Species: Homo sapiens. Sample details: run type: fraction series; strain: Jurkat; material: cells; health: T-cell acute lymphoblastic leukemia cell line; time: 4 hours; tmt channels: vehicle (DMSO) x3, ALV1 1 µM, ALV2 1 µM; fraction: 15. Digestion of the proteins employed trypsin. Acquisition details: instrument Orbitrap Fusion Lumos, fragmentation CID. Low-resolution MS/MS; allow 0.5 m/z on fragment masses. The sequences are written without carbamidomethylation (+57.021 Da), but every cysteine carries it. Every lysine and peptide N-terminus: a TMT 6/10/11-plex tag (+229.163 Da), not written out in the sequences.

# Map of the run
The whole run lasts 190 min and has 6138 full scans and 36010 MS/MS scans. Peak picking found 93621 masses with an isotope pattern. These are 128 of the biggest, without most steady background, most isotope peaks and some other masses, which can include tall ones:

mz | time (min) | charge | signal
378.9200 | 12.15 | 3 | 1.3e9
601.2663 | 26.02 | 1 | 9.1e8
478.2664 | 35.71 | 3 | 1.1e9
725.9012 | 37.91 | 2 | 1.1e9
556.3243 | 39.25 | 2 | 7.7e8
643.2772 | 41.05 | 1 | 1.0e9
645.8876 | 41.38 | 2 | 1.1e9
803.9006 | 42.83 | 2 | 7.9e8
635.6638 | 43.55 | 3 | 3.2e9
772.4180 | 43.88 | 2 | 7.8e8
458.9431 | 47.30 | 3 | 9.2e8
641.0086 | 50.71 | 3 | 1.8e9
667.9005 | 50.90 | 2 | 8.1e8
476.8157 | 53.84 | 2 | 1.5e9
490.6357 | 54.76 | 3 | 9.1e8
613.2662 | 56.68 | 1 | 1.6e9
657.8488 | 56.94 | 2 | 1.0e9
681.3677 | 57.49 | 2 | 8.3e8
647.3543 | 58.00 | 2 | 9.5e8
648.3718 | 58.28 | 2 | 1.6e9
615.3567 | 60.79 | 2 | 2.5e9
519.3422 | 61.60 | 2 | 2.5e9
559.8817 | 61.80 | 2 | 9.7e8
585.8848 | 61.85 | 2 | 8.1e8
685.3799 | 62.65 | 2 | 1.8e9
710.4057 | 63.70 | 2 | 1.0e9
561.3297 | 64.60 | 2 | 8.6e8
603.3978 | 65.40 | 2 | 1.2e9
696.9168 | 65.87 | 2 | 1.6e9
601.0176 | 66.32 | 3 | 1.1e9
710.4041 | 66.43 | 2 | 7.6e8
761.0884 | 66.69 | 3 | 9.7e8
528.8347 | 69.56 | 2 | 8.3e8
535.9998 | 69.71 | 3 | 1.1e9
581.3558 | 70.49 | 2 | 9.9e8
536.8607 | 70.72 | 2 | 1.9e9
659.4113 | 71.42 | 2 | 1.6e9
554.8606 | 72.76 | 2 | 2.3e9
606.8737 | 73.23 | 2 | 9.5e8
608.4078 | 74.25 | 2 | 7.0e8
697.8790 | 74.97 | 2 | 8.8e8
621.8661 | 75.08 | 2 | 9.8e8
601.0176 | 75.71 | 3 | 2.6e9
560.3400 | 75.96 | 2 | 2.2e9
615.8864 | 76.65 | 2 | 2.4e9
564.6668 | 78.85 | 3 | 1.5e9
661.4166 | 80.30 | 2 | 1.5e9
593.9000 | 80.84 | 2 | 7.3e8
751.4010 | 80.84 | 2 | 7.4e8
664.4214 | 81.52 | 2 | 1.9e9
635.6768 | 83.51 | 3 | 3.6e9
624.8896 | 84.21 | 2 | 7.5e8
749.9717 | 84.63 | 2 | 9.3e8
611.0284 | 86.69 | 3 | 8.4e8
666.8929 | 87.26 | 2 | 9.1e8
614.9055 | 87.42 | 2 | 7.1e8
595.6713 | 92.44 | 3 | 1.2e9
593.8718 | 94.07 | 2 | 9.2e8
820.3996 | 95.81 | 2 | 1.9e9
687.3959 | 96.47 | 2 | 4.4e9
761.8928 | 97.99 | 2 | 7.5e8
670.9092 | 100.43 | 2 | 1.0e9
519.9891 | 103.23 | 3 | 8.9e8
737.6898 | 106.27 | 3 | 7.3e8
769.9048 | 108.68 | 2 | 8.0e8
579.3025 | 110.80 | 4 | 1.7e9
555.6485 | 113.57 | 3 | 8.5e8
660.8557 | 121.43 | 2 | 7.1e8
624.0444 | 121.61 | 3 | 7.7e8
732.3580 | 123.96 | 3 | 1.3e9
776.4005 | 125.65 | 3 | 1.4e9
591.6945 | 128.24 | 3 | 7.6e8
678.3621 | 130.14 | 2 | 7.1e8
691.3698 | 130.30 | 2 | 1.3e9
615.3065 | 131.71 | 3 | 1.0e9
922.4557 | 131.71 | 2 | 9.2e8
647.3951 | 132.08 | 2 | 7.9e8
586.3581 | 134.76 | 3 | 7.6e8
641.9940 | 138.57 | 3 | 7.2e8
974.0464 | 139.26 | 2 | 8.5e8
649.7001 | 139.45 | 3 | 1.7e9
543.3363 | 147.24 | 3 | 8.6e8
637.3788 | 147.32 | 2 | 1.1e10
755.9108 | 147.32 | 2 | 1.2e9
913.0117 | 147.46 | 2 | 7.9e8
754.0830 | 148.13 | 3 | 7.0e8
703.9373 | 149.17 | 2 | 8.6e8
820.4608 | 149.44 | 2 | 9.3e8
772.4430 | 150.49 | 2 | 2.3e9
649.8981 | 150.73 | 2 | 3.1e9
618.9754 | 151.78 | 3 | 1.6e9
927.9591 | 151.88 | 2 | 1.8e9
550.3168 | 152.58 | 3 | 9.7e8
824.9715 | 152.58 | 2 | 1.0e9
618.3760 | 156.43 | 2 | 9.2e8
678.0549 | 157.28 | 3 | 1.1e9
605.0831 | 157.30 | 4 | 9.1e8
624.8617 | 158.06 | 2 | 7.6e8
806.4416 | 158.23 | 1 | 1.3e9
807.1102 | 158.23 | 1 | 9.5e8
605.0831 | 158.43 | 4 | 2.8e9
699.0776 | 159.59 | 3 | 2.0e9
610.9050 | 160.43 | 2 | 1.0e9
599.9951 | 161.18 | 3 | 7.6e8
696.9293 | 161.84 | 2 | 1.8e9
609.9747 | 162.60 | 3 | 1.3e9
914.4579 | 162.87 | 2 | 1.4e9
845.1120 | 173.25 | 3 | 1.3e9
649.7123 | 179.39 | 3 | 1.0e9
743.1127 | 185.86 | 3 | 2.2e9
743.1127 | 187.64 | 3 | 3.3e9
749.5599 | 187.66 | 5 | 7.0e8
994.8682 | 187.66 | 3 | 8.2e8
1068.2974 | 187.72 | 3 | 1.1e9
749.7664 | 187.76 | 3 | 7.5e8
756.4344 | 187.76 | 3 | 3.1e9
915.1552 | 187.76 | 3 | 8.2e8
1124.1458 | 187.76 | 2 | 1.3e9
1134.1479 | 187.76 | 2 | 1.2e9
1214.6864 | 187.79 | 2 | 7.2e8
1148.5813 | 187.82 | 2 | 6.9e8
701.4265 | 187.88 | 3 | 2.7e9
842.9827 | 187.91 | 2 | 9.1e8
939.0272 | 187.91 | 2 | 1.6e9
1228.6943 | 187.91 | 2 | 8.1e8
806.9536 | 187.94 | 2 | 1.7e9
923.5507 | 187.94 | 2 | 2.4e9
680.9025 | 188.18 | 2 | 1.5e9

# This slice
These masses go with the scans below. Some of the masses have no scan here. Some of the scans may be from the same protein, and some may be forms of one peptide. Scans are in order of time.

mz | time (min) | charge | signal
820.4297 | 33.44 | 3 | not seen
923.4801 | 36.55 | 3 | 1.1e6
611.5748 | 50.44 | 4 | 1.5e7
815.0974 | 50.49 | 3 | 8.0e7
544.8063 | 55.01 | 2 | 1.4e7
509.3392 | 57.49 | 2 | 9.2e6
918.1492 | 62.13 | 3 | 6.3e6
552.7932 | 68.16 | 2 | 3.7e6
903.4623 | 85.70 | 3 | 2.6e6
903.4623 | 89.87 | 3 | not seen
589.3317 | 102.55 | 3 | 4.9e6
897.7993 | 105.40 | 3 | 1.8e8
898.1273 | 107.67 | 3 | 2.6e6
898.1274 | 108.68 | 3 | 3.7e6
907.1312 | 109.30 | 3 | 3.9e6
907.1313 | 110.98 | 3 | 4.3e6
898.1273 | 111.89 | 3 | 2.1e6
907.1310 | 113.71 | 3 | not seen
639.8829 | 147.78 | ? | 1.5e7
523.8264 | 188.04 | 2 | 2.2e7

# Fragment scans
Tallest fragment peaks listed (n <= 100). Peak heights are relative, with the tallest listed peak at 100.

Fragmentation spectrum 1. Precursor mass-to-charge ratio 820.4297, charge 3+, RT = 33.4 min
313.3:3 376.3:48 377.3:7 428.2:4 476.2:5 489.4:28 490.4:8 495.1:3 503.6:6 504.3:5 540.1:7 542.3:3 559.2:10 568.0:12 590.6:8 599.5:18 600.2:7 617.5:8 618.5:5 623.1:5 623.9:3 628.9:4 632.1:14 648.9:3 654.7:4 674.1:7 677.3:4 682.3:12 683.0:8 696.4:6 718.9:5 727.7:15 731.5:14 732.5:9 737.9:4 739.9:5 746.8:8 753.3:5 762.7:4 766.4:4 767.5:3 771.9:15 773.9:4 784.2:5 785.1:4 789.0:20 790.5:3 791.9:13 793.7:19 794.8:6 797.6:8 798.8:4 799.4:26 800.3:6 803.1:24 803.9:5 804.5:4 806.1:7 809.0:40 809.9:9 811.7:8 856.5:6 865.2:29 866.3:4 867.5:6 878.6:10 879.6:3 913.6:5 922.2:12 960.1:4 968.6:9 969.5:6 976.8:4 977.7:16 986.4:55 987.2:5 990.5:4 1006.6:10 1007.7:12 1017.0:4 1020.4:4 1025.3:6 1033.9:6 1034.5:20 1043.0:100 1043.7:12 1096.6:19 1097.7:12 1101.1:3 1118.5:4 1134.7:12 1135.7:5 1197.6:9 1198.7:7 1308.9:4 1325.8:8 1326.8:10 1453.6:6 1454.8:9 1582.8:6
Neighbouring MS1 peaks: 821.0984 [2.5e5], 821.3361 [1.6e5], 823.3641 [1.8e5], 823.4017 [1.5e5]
Call: PTGGPGGGGTQTQQQM(ox)NQLK (99%)
Protein: Probable ATP-dependent RNA helicase DDX6 (DDX6, P26196)
Marked peaks: y1+ 376.3 | y2+ 489.4 | y3+ 617.5 | y4+ 731.5 | y5+ 878.6 | y6+ 1006.6 | y7+ 1134.7 | y7++ 568.0 | y8++ 632.1 | y9++ 682.3 | y10++ 746.8 | b4+ 542.3 | b6+ 696.4 | b9+ 867.5 | b10+ 968.6 | b11+ 1096.6 | b12+ 1197.6 | b13+ 1325.8 | b14++ 727.7 | b15++ 791.9 | b16++ 865.2 | b17++ 922.2 | b18++ 986.4 | b19++ 1043.0 | y18-H2O++ 1007.7 | b12++ or y3-H2O+ 599.5 | y1+ isotope 377.3 | y2+ isotope 490.4 | y5+ isotope 879.6 | b10+ isotope 969.5 | b11+ isotope 1097.7 | y7+ isotope 1135.7 | b12+ isotope 1198.7

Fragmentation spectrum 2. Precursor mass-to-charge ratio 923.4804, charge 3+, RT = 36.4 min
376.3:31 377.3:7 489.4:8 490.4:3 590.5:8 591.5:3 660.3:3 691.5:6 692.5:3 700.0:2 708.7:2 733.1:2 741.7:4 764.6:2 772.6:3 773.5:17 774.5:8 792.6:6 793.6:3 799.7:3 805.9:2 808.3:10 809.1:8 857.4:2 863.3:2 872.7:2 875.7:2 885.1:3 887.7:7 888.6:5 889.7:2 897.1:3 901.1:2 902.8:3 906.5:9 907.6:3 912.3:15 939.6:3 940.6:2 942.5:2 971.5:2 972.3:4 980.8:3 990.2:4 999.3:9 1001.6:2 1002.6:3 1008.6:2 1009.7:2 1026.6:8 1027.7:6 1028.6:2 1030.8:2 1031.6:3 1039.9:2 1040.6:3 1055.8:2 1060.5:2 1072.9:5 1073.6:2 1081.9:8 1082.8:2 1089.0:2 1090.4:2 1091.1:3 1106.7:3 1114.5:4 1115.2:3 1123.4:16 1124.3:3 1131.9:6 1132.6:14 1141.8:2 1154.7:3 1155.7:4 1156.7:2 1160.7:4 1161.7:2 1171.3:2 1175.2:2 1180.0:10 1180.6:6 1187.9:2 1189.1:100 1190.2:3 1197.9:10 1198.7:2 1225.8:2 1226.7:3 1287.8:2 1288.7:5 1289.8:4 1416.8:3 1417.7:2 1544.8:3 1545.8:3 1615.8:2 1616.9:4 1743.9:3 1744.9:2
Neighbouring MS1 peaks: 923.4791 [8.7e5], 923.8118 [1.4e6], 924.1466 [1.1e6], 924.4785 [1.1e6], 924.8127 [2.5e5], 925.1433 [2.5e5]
Call: NTNTINNGTQQQAQSM(ox)TTTIK (99%)
Protein: Probable ATP-dependent RNA helicase DDX6 (DDX6, P26196)
Marked peaks: y1+ 376.3 | y2+ 489.4 | y3+ 590.5 | y4+ 691.5 | y5+ 792.6 | y6+ 939.6 | y7+ 1026.6 | y8+ 1154.7 | y9+ 1225.8 | y11++ 741.7 | b4+ 660.3 | b5+ 773.5 | b6+ 887.7 | b7+ 1001.6 | b10+ 1287.8 | b12++ 772.6 | b13++ 808.3 | y7-H2O+ 1008.6 | b8-H2O+ 1040.6 | b15-H2O++ 906.5 | y1+ isotope 377.3 | y2+ isotope 490.4 | y3+ isotope 591.5 | y4+ isotope 692.5 | b5+ isotope 774.5 | y5+ isotope 793.6 | b6+ isotope 888.6 | y6+ isotope 940.6 | y7-H2O+ isotope 1009.7 | y7+ isotope 1027.7

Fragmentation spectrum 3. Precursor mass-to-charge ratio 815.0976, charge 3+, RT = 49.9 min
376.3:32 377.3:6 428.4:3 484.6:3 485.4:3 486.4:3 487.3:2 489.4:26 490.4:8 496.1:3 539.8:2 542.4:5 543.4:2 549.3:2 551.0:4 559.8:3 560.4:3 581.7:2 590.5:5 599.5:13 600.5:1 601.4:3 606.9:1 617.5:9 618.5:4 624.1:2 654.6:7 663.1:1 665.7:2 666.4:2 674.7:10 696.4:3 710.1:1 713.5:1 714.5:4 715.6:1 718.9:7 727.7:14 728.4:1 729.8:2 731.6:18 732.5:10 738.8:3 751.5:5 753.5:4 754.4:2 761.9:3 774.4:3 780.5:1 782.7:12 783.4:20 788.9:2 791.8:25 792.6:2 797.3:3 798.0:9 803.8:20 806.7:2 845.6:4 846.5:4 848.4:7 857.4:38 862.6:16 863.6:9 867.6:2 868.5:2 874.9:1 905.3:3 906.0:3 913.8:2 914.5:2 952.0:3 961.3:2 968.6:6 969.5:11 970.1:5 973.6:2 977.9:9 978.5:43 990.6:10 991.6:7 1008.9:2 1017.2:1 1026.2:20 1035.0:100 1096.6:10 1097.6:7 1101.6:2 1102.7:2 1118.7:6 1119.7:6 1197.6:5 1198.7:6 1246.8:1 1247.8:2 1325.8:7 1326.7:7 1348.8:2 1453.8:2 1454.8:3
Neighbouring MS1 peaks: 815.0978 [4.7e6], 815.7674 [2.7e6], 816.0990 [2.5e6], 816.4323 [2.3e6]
Relative to scan 1, the neutral mass is about 16.00 Da lighter. The peaks in common include scan 1's b12+, b13+, b14++, b15++, y1+, y2+, y3+ and y4+. Moved by the same mass, divided by the ion's charge: that scan's b16++ to 857.4, y5+ to 862.6, y6+ to 990.6, y7+ to 1118.7, y9++ to 674.7.
Call: PTGGPGGGGTQTQQQMNQLK (99%)
Protein: Probable ATP-dependent RNA helicase DDX6 (DDX6, P26196)
Marked peaks: y1+ 376.3 | y2+ 489.4 | y3+ 617.5 | y4+ 731.6 | y5+ 862.6 | y6+ 990.6 | y7+ 1118.7 | y9++ 674.7 | b2+ 428.4 | b3+ 485.4 | b4+ 542.4 | b6+ 696.4 | b7+ 753.5 | b10+ 968.6 | b11+ 1096.6 | b12+ 1197.6 | b13+ 1325.8 | b14+ 1453.8 | b14++ 727.7 | b15++ 791.8 | b16++ 857.4 | b18++ 977.9 | y4-NH3+ 714.5 | y6-NH3+ 973.6 | y7-NH3+ 1101.6 | b15-H2O++ 782.7 | b12++ or y3-H2O+ 599.5 | y1+ isotope 377.3 | y2+ isotope 490.4 | b4+ isotope 543.4 | y3+ isotope 618.5 | y4-NH3+ isotope 715.6 | y4+ isotope 732.5 | b7+ isotope 754.4 | y5+ isotope 863.6 | y6+ isotope 991.6 | b11+ isotope 1097.6 | b13+ isotope 1326.7 | b14+ isotope 1454.8

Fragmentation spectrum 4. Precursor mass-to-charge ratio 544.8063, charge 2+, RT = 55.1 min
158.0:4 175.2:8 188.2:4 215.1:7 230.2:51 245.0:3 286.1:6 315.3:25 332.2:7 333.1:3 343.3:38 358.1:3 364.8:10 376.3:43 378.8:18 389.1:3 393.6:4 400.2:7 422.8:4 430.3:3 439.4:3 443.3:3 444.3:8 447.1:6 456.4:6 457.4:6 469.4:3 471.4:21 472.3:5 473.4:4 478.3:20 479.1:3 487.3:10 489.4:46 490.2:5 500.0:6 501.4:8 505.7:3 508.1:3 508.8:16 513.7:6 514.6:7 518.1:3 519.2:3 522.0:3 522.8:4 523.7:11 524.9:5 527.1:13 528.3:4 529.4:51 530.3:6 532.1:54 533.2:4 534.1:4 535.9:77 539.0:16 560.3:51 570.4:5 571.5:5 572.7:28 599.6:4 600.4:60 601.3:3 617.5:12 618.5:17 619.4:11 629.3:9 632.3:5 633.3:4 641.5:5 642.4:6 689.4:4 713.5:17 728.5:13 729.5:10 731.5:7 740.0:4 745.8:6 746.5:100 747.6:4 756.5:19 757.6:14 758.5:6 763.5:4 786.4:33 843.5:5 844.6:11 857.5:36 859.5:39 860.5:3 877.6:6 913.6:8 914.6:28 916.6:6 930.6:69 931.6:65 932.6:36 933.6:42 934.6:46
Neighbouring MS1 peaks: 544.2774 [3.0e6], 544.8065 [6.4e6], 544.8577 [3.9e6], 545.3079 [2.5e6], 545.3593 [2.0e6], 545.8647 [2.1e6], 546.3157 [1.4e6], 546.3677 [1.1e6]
Call: LGEAWAGR (99%)
Protein: TATA box-binding protein-associated factor RNA polymerase I subunit C (TAF1C, Q15572)
Marked peaks: y1+ 175.2 | y4+ 489.4 | y5+ 560.3 | y6+ 689.4 | y7+ 746.5 | b1+ 343.3 | b2+ 400.2 | b3+ 529.4 | b4+ 600.4 | b5+ 786.4 | b6+ 857.5 | b7+ 914.6 | y7-H2O+ 728.5 | y7-H2O++ 364.8 | a1+ 315.3 | a3+ 501.4 | p-H2O++ 535.9 | y4+ isotope 490.2 | b3+ isotope 530.3 | b4+ isotope 601.3 | y7+ isotope 747.6

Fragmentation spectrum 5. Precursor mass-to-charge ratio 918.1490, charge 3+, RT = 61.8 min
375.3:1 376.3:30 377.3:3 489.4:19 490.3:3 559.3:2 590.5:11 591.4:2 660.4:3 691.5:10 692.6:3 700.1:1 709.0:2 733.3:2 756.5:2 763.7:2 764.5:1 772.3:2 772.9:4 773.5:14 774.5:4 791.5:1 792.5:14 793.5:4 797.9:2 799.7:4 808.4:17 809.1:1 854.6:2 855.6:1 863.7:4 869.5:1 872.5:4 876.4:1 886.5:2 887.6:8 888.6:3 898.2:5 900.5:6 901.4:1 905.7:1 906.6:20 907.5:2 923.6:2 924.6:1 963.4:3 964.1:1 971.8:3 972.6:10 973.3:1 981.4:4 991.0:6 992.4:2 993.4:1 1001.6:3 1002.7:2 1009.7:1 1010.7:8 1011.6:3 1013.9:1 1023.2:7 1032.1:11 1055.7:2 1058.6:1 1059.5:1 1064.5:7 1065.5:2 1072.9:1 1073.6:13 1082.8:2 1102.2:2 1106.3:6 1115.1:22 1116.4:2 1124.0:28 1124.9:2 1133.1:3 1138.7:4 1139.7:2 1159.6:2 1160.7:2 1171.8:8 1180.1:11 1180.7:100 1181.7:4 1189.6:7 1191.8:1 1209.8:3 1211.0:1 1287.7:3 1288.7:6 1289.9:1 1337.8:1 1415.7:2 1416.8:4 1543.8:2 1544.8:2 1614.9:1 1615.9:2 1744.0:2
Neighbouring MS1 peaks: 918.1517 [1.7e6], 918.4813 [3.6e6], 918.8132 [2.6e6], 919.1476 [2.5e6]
Relative to scan 2, the neutral mass is about 15.99 Da lighter. Shared peaks include scan 2's b7+, b10+, b13++, y1+, y2+, y3+, y4+ and y5+. Shifted by that mass: scan 2's y7+ to 1010.7, y8+ to 1138.7, y9+ to 1209.8.
Call: NTNTINNGTQQQAQSMTTTIK (99%)
Protein: Probable ATP-dependent RNA helicase DDX6 (DDX6, P26196)
Marked peaks: y1+ 376.3 | y2+ 489.4 | y3+ 590.5 | y4+ 691.5 | y5+ 792.5 | y7+ 1010.7 | y8+ 1138.7 | y9+ 1209.8 | y10+ 1337.8 | b3+ 559.3 | b4+ 660.4 | b5+ 773.5 | b6+ 887.6 | b7+ 1001.6 | b9+ 1159.6 | b10+ 1287.7 | b11+ 1415.7 | b13++ 808.4 | b5-NH3+ 756.5 | b20-H2O++ 1180.1 | b15-H2O++ or y6-NH3+ 906.6 | b19-H2O++ or b19-NH3++ 1124.0 | y1+ isotope 377.3 | y2+ isotope 490.3 | y3+ isotope 591.4 | y4+ isotope 692.6 | y5+ isotope 793.5 | b6+ isotope 888.6 | y7+ isotope 1011.6 | y8+ isotope 1139.7 | b9+ isotope 1160.7 | y9+ isotope 1211.0

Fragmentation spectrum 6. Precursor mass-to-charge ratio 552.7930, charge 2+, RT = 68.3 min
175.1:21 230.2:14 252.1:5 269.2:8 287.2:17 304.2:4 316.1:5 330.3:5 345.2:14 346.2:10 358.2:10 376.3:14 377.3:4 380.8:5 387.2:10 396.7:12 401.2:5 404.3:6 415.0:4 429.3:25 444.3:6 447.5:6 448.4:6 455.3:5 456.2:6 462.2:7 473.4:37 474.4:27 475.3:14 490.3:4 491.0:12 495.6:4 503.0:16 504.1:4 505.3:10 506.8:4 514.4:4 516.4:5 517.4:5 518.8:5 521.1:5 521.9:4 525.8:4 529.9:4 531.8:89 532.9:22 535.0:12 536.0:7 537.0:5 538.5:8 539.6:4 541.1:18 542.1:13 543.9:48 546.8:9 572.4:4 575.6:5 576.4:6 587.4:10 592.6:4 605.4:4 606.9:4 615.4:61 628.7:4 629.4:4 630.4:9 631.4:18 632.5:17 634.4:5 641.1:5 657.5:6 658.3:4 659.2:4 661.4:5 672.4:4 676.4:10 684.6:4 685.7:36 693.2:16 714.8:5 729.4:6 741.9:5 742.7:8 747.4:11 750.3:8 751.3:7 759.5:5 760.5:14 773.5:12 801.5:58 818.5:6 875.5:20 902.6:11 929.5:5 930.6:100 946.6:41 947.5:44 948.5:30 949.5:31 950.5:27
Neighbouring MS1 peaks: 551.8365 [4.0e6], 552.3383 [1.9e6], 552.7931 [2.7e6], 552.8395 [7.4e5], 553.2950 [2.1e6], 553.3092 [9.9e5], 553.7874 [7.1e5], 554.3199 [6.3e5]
Call: GAAWWER (98%)
Protein: TATA box-binding protein-associated factor RNA polymerase I subunit C (TAF1C, Q15572)
Marked peaks: y1+ 175.1 | y2+ 304.2 | y3+ 490.3 | y4+ 676.4 | y5+ 747.4 | y6+ 818.5 | b1+ 287.2 | b2+ 358.2 | b3+ 429.3 | b4+ 615.4 | b5+ 801.5 | b6+ 930.6 | y5-H2O+ 729.4 | a2+ 330.3 | a4+ 587.4 | a5+ 773.5 | p-H2O++ 543.9

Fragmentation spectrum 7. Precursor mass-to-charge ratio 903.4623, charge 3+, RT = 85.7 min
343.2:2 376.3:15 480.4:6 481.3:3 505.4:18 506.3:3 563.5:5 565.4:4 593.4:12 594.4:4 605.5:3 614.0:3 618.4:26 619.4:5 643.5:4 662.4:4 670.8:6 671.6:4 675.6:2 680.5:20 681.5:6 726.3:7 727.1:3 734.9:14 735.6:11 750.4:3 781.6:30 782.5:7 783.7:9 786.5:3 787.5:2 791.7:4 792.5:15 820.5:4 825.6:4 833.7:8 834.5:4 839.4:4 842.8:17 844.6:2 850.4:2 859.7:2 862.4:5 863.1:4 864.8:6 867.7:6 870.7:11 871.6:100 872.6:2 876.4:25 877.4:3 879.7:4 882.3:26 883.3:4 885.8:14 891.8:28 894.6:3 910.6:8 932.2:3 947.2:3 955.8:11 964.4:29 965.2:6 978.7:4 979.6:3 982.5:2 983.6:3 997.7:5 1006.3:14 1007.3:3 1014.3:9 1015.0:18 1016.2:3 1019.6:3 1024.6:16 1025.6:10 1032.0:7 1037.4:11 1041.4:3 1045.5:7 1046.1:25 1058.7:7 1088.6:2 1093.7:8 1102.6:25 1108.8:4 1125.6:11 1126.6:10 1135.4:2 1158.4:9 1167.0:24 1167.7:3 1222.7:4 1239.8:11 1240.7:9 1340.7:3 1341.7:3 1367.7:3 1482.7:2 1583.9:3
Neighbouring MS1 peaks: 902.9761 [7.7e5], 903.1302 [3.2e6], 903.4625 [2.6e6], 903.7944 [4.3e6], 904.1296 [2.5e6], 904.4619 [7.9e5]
Call: LHISPSNM(ox)TNQNTN(deam)EYLEK (45%) or LHISPSN(deam)M(ox)TNQNTNEYLEK (30%) or LHISPSNM(ox)TN(deam)QNTNEYLEK (10%) or LHISPSNM(ox)TNQN(deam)TNEYLEK (10%)
The site of the modification is ambiguous.
Protein: Histone deacetylase 1 (HDAC1, Q13547)
Marked peaks for the leading candidate: y1+ 376.3 | y2+ 505.4 | y3+ 618.4 | y4+ 781.6 | y5+ 910.6 | y7+ 1126.6 | y8+ 1240.7 | y10+ 1482.7 | y11+ 1583.9 | y15++ 1015.0 | y16++ 1058.7 | b2+ 480.4 | b3+ 593.4 | b4+ 680.5 | b7+ 978.7 | b8+ 1125.6 | b9++ 614.0 | b10+ 1340.7 | b11++ 734.9 | b13++ 842.8 | b15++ 964.4 | b16++ 1046.1 | b17++ 1102.6 | b18++ 1167.0 | y8-H2O+ 1222.7 | b17-H2O++ 1093.7 | a3+ 565.4 | y2+ isotope 506.3 | b3+ isotope 594.4 | y3+ isotope 619.4 | b4+ isotope 681.5 | y4+ isotope 782.5 | b10+ isotope 1341.7

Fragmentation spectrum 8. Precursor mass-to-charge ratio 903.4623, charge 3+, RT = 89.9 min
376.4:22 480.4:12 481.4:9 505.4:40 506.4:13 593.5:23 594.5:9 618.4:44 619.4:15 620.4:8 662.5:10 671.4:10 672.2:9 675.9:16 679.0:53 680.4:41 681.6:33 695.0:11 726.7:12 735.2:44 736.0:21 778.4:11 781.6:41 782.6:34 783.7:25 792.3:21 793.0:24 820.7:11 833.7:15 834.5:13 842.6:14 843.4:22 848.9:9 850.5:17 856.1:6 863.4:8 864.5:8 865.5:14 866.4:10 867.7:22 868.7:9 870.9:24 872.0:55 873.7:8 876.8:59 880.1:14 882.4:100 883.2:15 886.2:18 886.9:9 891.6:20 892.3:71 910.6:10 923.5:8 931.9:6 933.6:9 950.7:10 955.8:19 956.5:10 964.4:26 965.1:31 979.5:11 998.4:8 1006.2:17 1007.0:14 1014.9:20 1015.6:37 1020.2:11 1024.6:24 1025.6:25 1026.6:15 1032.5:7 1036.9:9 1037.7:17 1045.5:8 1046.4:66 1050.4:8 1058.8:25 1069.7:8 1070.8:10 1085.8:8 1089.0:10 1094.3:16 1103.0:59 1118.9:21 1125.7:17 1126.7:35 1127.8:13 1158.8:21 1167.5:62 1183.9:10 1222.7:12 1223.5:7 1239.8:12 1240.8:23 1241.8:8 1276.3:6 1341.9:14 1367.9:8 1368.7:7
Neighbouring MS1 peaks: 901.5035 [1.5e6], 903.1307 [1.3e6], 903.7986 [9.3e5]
Call: LHISPSN(deam)M(ox)TNQNTNEYLEK (80%) or LHISPSNM(ox)TN(deam)QNTNEYLEK (10%)
The site of the modification is ambiguous.
Protein: Histone deacetylase 1 (HDAC1, Q13547)
Marked peaks for the leading candidate: y1+ 376.4 | y2+ 505.4 | y3+ 618.4 | y4+ 781.6 | y5+ 910.6 | y6+ 1024.6 | y7+ 1125.7 | y8+ 1239.8 | y12++ 865.5 | y16++ 1058.8 | y18++ 1183.9 | b2+ 480.4 | b3+ 593.5 | b4+ 680.4 | b6+ 864.5 | b7+ 979.5 | b8+ 1126.7 | b10++ 671.4 | b11++ 735.2 | b16++ 1046.4 | b17++ 1103.0 | b18++ 1167.5 | y8-NH3+ 1222.7 | b4-H2O+ or b10-H2O++ 662.5 | y11++ or b12++ 792.3 | y2+ isotope 506.4 | b3+ isotope 594.5 | y3+ isotope 619.4 | b8+ isotope 1127.8 | y8-NH3+ isotope 1223.5

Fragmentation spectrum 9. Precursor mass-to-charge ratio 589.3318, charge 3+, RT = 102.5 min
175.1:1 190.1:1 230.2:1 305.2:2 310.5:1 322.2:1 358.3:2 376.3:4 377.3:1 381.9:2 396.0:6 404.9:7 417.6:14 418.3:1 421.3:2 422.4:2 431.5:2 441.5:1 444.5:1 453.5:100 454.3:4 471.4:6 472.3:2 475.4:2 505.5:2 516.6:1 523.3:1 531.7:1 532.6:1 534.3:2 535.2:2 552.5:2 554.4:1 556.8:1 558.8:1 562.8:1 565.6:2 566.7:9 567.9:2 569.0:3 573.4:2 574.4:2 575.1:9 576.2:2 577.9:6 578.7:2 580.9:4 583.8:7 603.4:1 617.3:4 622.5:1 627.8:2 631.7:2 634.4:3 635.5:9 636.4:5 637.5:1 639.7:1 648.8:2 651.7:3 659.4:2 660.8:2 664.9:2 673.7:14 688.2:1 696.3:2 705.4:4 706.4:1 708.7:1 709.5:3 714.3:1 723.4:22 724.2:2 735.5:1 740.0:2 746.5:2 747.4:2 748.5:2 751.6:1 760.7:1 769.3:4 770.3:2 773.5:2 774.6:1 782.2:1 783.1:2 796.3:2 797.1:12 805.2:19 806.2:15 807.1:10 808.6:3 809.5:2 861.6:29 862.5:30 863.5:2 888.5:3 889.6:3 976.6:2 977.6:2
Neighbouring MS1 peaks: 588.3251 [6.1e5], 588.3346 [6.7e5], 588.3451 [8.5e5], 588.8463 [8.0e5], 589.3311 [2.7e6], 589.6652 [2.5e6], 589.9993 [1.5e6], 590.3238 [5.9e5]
Call: QIYRDPETLVFR (99%)
Protein: TATA box-binding protein-associated factor RNA polymerase I subunit C (TAF1C, Q15572)
Marked peaks: y4+ 534.3 | y5+ 635.5 | y7+ 861.6 | y8+ 976.6 | b1+ 358.3 | b2+ 471.4 | b3+ 634.4 | b5++ 453.5 | b9++ 673.7 | b10++ 723.4 | y2-NH3+ 305.2 | b5-NH3+ 888.5 | b7++ or y9++ 566.7 | b2+ isotope 472.3 | y5+ isotope 636.4

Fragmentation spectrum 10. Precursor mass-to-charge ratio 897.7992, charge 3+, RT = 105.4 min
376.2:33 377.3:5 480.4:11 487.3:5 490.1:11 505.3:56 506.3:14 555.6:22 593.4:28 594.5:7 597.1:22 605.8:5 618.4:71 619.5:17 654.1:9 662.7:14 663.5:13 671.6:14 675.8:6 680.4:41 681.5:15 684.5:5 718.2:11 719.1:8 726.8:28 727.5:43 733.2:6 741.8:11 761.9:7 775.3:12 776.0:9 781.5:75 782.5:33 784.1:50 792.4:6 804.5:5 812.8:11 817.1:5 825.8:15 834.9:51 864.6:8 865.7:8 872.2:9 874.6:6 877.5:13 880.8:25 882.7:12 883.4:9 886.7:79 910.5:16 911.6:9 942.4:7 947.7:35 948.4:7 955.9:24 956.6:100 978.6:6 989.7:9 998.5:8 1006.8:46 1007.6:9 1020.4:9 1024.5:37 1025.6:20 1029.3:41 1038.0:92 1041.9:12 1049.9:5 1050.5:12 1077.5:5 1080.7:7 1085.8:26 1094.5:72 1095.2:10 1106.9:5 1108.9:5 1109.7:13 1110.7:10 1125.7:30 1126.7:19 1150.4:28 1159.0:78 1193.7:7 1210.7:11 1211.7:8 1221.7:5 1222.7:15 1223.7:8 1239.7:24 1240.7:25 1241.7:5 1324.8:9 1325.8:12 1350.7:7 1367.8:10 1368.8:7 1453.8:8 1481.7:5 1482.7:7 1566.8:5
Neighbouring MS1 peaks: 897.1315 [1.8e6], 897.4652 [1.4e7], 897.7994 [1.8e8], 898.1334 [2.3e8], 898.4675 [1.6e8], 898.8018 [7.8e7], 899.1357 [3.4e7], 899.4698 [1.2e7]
Call: LHISPSNMTNQNTNEYLEK (99%)
Protein: Histone deacetylase 1 (HDAC1, Q13547)
Marked peaks: y1+ 376.2 | y2+ 505.3 | y3+ 618.4 | y4+ 781.5 | y5+ 910.5 | y6+ 1024.5 | y7+ 1125.7 | y8+ 1239.7 | y9+ 1367.8 | y9++ 684.5 | y10+ 1481.7 | y11++ 792.4 | y15++ 1006.8 | y16++ 1049.9 | b2+ 480.4 | b3+ 593.4 | b4+ 680.4 | b6+ 864.6 | b7+ 978.6 | b7++ 490.1 | b8+ 1109.7 | b8++ 555.6 | b9+ 1210.7 | b9++ 605.8 | b10+ 1324.8 | b11++ 726.8 | b12+ 1566.8 | b13++ 834.9 | b15++ 955.9 | b16++ 1038.0 | b17++ 1094.5 | b18++ 1159.0 | y2-H2O+ 487.3 | y6-NH3+ 1007.6 | y8-H2O+ 1221.7 | y8-NH3+ 1222.7 | y9-NH3+ 1350.7 | b9-NH3+ 1193.7 | b12++ or y18+++ 784.1 | y1+ isotope 377.3 | y2+ isotope 506.3 | b3+ isotope 594.5 | y3+ isotope 619.5 | b4+ isotope 681.5 | y4+ isotope 782.5 | y5+ isotope 911.6 | y6+ isotope 1025.6 | b8+ isotope 1110.7 | y7+ isotope 1126.7 | b9+ isotope 1211.7 | y8-NH3+ isotope 1223.7 | y9+ isotope 1368.8

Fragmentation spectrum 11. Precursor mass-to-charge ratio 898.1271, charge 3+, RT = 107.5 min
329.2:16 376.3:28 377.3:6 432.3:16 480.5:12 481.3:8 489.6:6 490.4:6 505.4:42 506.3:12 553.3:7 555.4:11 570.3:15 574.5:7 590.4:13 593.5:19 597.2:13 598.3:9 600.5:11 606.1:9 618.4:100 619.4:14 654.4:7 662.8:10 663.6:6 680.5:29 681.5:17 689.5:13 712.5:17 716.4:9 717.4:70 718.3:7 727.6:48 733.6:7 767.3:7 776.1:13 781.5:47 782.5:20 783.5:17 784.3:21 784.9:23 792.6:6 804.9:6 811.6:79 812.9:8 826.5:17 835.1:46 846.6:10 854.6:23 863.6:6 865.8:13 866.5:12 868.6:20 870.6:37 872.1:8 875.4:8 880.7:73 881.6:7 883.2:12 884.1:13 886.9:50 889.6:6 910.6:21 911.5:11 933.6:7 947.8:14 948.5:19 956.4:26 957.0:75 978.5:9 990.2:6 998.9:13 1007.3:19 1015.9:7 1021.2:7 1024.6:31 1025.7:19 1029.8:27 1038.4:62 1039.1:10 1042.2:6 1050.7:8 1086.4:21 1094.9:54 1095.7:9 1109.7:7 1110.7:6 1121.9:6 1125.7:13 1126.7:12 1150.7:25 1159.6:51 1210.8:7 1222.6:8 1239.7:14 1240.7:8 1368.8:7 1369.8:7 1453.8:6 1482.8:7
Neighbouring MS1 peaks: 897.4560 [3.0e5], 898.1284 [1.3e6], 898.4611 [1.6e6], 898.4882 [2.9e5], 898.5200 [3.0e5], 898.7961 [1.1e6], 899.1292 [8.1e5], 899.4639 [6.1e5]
Relative to scan 10, the neutral mass is about 0.98 Da heavier. Recurring here: that scan's y3+, y4+, y5+, y6+, y7+, y8+, y11++ and y15++.
Call: LHISPSNMTNQ(deam)NTNEYLEK (70%) or LHISPSNMTN(deam)QNTNEYLEK (20%) or LHISPSNMTNQN(deam)TNEYLEK (10%)
The site of the modification is ambiguous.
Protein: Histone deacetylase 1 (HDAC1, Q13547)
Marked peaks for the leading candidate: y1+ 376.3 | y2+ 505.4 | y3+ 618.4 | y4+ 781.5 | y5+ 910.6 | y6+ 1024.6 | y7+ 1125.7 | y8+ 1239.7 | y9+ 1368.8 | y10+ 1482.8 | y11++ 792.6 | y15++ 1007.3 | y16++ 1050.7 | b3+ 593.5 | b4+ 680.5 | b8+ 1109.7 | b8++ 555.4 | b9+ 1210.8 | b9++ 606.1 | b11+ 1453.8 | b11++ 727.6 | b13++ 835.1 | b15++ 956.4 | b16++ 1038.4 | b17++ 1094.9 | y3-H2O+ 600.5 | y8-NH3+ 1222.6 | b6-H2O+ 846.6 | b14-H2O++ 883.2 | b12++ or y18+++ 784.3 | y1+ isotope 377.3 | y2+ isotope 506.3 | y3+ isotope 619.4 | b4+ isotope 681.5 | y4+ isotope 782.5 | y5+ isotope 911.5 | y6+ isotope 1025.7 | b8+ isotope 1110.7 | y8+ isotope 1240.7

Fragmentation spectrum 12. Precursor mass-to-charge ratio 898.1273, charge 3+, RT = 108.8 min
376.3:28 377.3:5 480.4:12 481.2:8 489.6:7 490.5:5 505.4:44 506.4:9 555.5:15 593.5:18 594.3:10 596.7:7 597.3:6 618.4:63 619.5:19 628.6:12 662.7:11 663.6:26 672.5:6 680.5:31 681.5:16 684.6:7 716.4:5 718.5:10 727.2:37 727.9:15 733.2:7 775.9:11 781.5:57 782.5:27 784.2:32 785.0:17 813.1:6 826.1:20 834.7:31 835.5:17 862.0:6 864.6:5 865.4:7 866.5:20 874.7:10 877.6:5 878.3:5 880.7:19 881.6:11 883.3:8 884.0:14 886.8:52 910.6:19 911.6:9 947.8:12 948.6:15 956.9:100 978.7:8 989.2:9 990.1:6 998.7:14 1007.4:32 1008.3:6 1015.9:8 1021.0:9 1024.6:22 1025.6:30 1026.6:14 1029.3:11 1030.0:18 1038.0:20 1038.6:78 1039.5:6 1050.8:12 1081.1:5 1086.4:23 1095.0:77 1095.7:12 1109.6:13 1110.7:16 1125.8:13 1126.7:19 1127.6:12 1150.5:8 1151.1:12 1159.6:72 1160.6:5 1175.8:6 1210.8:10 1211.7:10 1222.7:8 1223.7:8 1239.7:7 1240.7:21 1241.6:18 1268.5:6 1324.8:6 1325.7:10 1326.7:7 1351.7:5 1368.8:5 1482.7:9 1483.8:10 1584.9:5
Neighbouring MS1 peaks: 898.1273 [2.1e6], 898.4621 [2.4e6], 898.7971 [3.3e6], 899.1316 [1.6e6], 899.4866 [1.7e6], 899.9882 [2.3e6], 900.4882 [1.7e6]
Against scan 10, the neutral mass is about 0.98 Da heavier. Recurring here: scan 10's b13++, b16++, b17++, y1+, y2+, y3+, y4+ and y5+.
Call: LHISPSNMTNQNTN(deam)EYLEK (50%) or LHISPSNMTNQN(deam)TNEYLEK (35%) or LHISPSNMTNQ(deam)NTNEYLEK (5%) or LHISPSNMTN(deam)QNTNEYLEK (5%)
The site of the modification is ambiguous.
Protein: Histone deacetylase 1 (HDAC1, Q13547)
Marked peaks for the leading candidate: y1+ 376.3 | y2+ 505.4 | y3+ 618.4 | y4+ 781.5 | y5+ 910.6 | y6+ 1025.6 | y7+ 1126.7 | y8+ 1240.7 | y9+ 1368.8 | y10+ 1482.7 | y15++ 1007.4 | y16++ 1050.8 | y18++ 1175.8 | b2+ 480.4 | b3+ 593.5 | b4+ 680.5 | b6+ 864.6 | b7+ 978.7 | b8+ 1109.6 | b8++ 555.5 | b9+ 1210.8 | b10+ 1324.8 | b11++ 727.2 | b13++ 834.7 | b15++ 956.9 | b16++ 1038.0 | b17++ 1095.0 | y8-NH3+ 1223.7 | y9-NH3+ 1351.7 | b15-H2O++ 947.8 | b12++ or y18+++ 784.2 | y1+ isotope 377.3 | y2+ isotope 506.4 | y3+ isotope 619.5 | b4+ isotope 681.5 | y4+ isotope 782.5 | y5+ isotope 911.6 | y6+ isotope 1026.6 | y7+ isotope 1127.6 | y8+ isotope 1241.6 | y10+ isotope 1483.8

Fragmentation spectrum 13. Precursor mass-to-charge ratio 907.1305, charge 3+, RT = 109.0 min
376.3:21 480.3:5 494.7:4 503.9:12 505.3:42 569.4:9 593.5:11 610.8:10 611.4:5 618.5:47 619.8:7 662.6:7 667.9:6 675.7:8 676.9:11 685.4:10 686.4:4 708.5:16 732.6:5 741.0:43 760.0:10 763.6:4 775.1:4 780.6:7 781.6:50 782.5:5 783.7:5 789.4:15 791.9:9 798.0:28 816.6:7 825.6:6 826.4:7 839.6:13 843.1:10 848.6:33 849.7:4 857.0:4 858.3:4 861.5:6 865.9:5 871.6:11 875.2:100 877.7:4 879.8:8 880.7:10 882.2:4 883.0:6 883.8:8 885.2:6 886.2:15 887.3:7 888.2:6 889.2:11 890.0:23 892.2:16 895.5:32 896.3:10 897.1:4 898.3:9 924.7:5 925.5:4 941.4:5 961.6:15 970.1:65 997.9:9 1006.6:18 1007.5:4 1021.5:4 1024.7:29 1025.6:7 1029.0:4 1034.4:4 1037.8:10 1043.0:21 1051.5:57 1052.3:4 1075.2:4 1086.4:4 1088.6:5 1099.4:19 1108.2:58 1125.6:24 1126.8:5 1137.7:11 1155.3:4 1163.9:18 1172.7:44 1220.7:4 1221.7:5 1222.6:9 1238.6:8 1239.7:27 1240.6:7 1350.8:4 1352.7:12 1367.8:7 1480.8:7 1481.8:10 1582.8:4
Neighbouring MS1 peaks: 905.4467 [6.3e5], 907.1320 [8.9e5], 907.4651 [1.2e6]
Compared with scan 10, the neutral mass is about 27.99 Da heavier. Shared peaks include scan 10's y3+, y4+, y6+, y7+, y8+, y9+, y10+ and y11++. Shifted by that mass, divided by the ion's charge: that scan's b4+ to 708.5, b7++ to 503.9, b8+ to 1137.7, b8++ to 569.4, b9+ to 1238.6.
Call: LHIS(fo)PSNMTNQNTNEYLEK (55%) or LHISPS(fo)NMTNQNTNEYLEK (30%) or another sequence or form (15%)
The site of the modification is ambiguous.
Protein: Histone deacetylase 1 (HDAC1, Q13547)
Marked peaks for the leading candidate: y1+ 376.3 | y2+ 505.3 | y3+ 618.5 | y4+ 781.6 | y6+ 1024.7 | y7+ 1125.6 | y8+ 1239.7 | y9+ 1367.8 | y10+ 1481.8 | y11+ 1582.8 | y11++ 791.9 | b2+ 480.3 | b3+ 593.5 | b4+ 708.5 | b7++ 503.9 | b8+ 1137.7 | b8++ 569.4 | b9+ 1238.6 | b10+ 1352.7 | b10++ 676.9 | b11+ 1480.8 | b11++ 741.0 | b12++ 798.0 | b13++ 848.6 | b15++ 970.1 | b16++ 1051.5 | b17++ 1108.2 | b18++ 1172.7 | y4-H2O+ 763.6 | y8-NH3+ 1222.6 | y9-NH3+ 1350.8 | b13-H2O++ 839.6 | b7+ or y15++ 1006.6 | y4+ isotope 782.5 | y6+ isotope 1025.6 | y7+ isotope 1126.8 | y8+ isotope 1240.6

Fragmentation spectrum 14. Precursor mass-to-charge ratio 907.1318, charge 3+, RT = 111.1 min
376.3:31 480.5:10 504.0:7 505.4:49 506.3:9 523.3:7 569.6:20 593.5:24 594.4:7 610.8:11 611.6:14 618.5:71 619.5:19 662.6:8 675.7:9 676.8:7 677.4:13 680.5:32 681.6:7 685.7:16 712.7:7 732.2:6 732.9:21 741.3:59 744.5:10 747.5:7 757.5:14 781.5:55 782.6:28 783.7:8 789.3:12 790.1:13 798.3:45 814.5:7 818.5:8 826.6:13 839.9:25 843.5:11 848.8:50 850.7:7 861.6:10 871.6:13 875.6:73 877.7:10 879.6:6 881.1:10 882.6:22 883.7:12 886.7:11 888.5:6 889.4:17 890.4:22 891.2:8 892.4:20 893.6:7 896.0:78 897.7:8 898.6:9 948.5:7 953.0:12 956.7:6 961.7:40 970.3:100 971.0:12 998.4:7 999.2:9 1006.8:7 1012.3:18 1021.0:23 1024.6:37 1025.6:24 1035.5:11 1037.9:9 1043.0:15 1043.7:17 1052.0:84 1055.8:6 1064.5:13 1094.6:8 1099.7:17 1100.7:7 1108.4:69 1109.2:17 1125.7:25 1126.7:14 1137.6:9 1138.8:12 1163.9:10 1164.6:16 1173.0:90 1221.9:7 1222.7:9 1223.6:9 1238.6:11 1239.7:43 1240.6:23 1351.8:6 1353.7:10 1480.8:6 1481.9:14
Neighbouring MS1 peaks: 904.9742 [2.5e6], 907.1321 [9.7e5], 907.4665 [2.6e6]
Against scan 10, this peptide measures about 28.00 Da heavier. The peaks in common include scan 10's y1+, y2+, y3+, y4+, y6+, y7+, y8+ and y10+. Shifted by that mass, divided by the ion's charge: scan 10's b7+ to 1006.8, b8+ to 1137.6, b8++ to 569.6, b9+ to 1238.6, b13++ to 848.8.
Call: LHISPS(fo)NMTNQNTNEYLEK (65%) or LHISPSNMT(fo)NQNTNEYLEK (15%) or LHIS(fo)PSNMTNQNTNEYLEK (10%) or another sequence or form (10%)
The site of the modification is ambiguous.
Protein: Histone deacetylase 1 (HDAC1, Q13547)
Marked peaks for the leading candidate: y1+ 376.3 | y2+ 505.4 | y3+ 618.5 | y4+ 781.5 | y6+ 1024.6 | y7+ 1125.7 | y8+ 1239.7 | y10+ 1481.9 | b2+ 480.5 | b3+ 593.5 | b4+ 680.5 | b7+ 1006.8 | b8+ 1137.6 | b8++ 569.6 | b9+ 1238.6 | b11+ 1480.8 | b12++ 798.3 | b13++ 848.8 | b15++ 970.3 | b17++ 1108.4 | b18++ 1173.0 | y8-NH3+ 1222.7 | b4-H2O+ 662.6 | b11++ or y10++ 741.3 | y2+ isotope 506.3 | b3+ isotope 594.4 | y3+ isotope 619.5 | b4+ isotope 681.6 | y4+ isotope 782.6 | y6+ isotope 1025.6 | y7+ isotope 1126.7 | y8-NH3+ isotope 1223.6 | y8+ isotope 1240.6

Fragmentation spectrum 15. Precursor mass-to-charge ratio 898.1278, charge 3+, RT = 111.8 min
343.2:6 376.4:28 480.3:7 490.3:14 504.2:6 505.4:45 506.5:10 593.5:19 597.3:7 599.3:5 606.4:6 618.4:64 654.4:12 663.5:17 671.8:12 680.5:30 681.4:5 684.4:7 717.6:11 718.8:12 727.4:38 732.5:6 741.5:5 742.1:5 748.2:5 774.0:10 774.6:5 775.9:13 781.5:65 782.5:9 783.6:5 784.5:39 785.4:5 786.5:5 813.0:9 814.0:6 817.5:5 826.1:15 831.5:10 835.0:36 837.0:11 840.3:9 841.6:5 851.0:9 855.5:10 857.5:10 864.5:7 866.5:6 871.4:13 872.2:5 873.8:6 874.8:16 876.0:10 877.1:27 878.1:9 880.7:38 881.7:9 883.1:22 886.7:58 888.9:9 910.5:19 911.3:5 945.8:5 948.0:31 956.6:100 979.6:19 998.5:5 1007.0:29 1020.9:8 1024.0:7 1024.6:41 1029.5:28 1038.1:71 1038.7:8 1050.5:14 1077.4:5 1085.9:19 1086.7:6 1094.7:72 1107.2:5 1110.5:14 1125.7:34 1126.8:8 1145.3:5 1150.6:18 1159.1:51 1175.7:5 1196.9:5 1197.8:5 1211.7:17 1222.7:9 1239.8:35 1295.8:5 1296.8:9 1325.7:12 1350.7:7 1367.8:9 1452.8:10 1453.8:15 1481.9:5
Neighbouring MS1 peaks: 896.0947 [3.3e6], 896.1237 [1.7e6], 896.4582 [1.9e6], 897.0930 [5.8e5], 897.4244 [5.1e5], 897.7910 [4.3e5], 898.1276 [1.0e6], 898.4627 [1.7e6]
Compared with scan 10, the neutral mass is about 0.99 Da heavier. Shared peaks include that scan's y5+, y6+, y7+, y8+, y9+, y9++, y10+ and y15++.
Call: LHISPSN(deam)MTNQNTNEYLEK (98%)
Protein: Histone deacetylase 1 (HDAC1, Q13547)
Marked peaks: y1+ 376.4 | y2+ 505.4 | y3+ 618.4 | y4+ 781.5 | y5+ 910.5 | y6+ 1024.6 | y7+ 1125.7 | y8+ 1239.8 | y9+ 1367.8 | y9++ 684.4 | y10+ 1481.9 | y10++ 741.5 | y12++ 857.5 | y15++ 1007.0 | y16++ 1050.5 | y17++ 1107.2 | y18++ 1175.7 | b1+ 343.2 | b2+ 480.3 | b3+ 593.5 | b4+ 680.5 | b6+ 864.5 | b7+ 979.6 | b7++ 490.3 | b8+ 1110.5 | b9+ 1211.7 | b9++ 606.4 | b10+ 1325.7 | b10++ 663.5 | b11+ 1453.8 | b11++ 727.4 | b12++ 784.5 | b13++ 835.0 | b15++ 956.6 | b16++ 1038.1 | b17++ 1094.7 | b18++ 1159.1 | y8-NH3+ 1222.7 | y9-NH3+ 1350.7 | y10-H2O++ 732.5 | b10-H2O++ 654.4 | b13-H2O++ 826.1 | b14-H2O++ 883.1 | y2+ isotope 506.5 | b4+ isotope 681.4 | y4+ isotope 782.5 | y5+ isotope 911.3 | y7+ isotope 1126.8

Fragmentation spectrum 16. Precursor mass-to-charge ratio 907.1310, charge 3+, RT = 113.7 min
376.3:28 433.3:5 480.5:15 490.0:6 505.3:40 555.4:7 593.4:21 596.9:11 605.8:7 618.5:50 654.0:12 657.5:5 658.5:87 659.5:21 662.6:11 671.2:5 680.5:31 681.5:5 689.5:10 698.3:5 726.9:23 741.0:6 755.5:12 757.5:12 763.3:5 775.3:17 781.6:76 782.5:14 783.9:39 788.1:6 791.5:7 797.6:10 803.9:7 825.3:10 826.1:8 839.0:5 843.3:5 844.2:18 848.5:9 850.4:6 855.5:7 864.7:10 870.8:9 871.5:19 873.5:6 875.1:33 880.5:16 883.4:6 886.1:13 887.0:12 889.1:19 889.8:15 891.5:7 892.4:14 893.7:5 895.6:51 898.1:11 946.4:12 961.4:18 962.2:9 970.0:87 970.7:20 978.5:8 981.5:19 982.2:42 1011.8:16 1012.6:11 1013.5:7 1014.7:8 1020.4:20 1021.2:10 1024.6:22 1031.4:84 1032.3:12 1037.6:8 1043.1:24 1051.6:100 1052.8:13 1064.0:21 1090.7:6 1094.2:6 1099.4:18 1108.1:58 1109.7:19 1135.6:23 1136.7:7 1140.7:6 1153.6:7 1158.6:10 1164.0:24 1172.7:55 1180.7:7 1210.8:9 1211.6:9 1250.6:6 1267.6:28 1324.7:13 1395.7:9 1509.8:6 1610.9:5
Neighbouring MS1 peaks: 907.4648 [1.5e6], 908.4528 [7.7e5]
Compared with scan 10, the neutral mass is about 28.00 Da heavier. Shared peaks include scan 10's b9++, b10+, b11++, y1+, y2+, y3+, y4+ and y6+. Shifted by that mass, divided by the ion's charge: scan 10's b13++ to 848.5, b15++ to 970.0, b16++ to 1051.6, b17++ to 1108.1, b18++ to 1172.7.
Call: LHISPSNMTNQNT(fo)NEYLEK (90%)
Protein: Histone deacetylase 1 (HDAC1, Q13547)
Marked peaks: y1+ 376.3 | y2+ 505.3 | y3+ 618.5 | y4+ 781.6 | y6+ 1024.6 | y7+ 1153.6 | y8+ 1267.6 | y9+ 1395.7 | y9++ 698.3 | y10+ 1509.8 | y10++ 755.5 | y11+ 1610.9 | y12++ 871.5 | y15++ 1020.4 | y16++ 1064.0 | b3+ 593.4 | b4+ 680.5 | b7+ 978.5 | b7++ 490.0 | b8+ 1109.7 | b8++ 555.4 | b9+ 1210.8 | b9++ 605.8 | b10+ 1324.7 | b11++ 726.9 | b12++ 783.9 | b13++ 848.5 | b15++ 970.0 | b16++ 1051.6 | b17++ 1108.1 | b18++ 1172.7 | y7-H2O+ 1135.6 | y8-NH3+ 1250.6 | y9-H2O++ 689.5 | b9-H2O++ 596.9 | b10-H2O++ 654.0 | b4+ isotope 681.5 | y4+ isotope 782.5

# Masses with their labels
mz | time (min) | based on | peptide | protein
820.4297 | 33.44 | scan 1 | PTGGPGGGGTQTQQQM(ox)NQLK | DDX6
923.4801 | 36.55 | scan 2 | NTNTINNGTQQQAQSM(ox)TTTIK | DDX6
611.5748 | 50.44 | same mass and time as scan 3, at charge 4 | PTGGPGGGGTQTQQQMNQLK | DDX6
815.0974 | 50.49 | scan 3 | PTGGPGGGGTQTQQQMNQLK | DDX6
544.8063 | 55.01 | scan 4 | LGEAWAGR | TAF1C
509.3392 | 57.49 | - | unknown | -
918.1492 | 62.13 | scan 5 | NTNTINNGTQQQAQSMTTTIK | DDX6
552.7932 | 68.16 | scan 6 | GAAWWER | TAF1C
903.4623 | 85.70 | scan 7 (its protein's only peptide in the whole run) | LHISPSNM(ox)TNQNTN(deam)EYLEK (site uncertain) | HDAC1 (rests on one peptide)
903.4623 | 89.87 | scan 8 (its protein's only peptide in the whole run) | LHISPSN(deam)M(ox)TNQNTNEYLEK (site uncertain) | HDAC1 (rests on one peptide)
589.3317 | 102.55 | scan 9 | QIYRDPETLVFR | TAF1C
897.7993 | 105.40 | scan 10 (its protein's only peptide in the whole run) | LHISPSNMTNQNTNEYLEK | HDAC1 (rests on one peptide)
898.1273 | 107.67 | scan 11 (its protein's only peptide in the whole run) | LHISPSNMTNQ(deam)NTNEYLEK (site uncertain) | HDAC1 (rests on one peptide)
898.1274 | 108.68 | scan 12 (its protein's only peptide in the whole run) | LHISPSNMTNQNTN(deam)EYLEK (site uncertain) | HDAC1 (rests on one peptide)
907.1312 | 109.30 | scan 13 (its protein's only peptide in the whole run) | LHIS(fo)PSNMTNQNTNEYLEK (site uncertain) | HDAC1 (rests on one peptide)
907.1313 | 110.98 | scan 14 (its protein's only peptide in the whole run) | LHISPS(fo)NMTNQNTNEYLEK (site uncertain) | HDAC1 (rests on one peptide)
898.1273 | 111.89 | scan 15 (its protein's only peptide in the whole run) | LHISPSN(deam)MTNQNTNEYLEK | HDAC1 (rests on one peptide)
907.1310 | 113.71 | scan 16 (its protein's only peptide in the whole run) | LHISPSNMTNQNT(fo)NEYLEK | HDAC1 (rests on one peptide)
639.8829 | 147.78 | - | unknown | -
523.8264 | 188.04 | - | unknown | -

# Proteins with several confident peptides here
- Scans 1, 2, 3 and 5: 2 peptides of Probable ATP-dependent RNA helicase DDX6 (DDX6, P26196). These scans cover residues 27-67 of its 483 residues.
- Scans 4, 6 and 9: 3 peptides of TATA box-binding protein-associated factor RNA polymerase I subunit C (TAF1C, Q15572). These scans cover residues 372-383 and 721-735 of its 869 residues.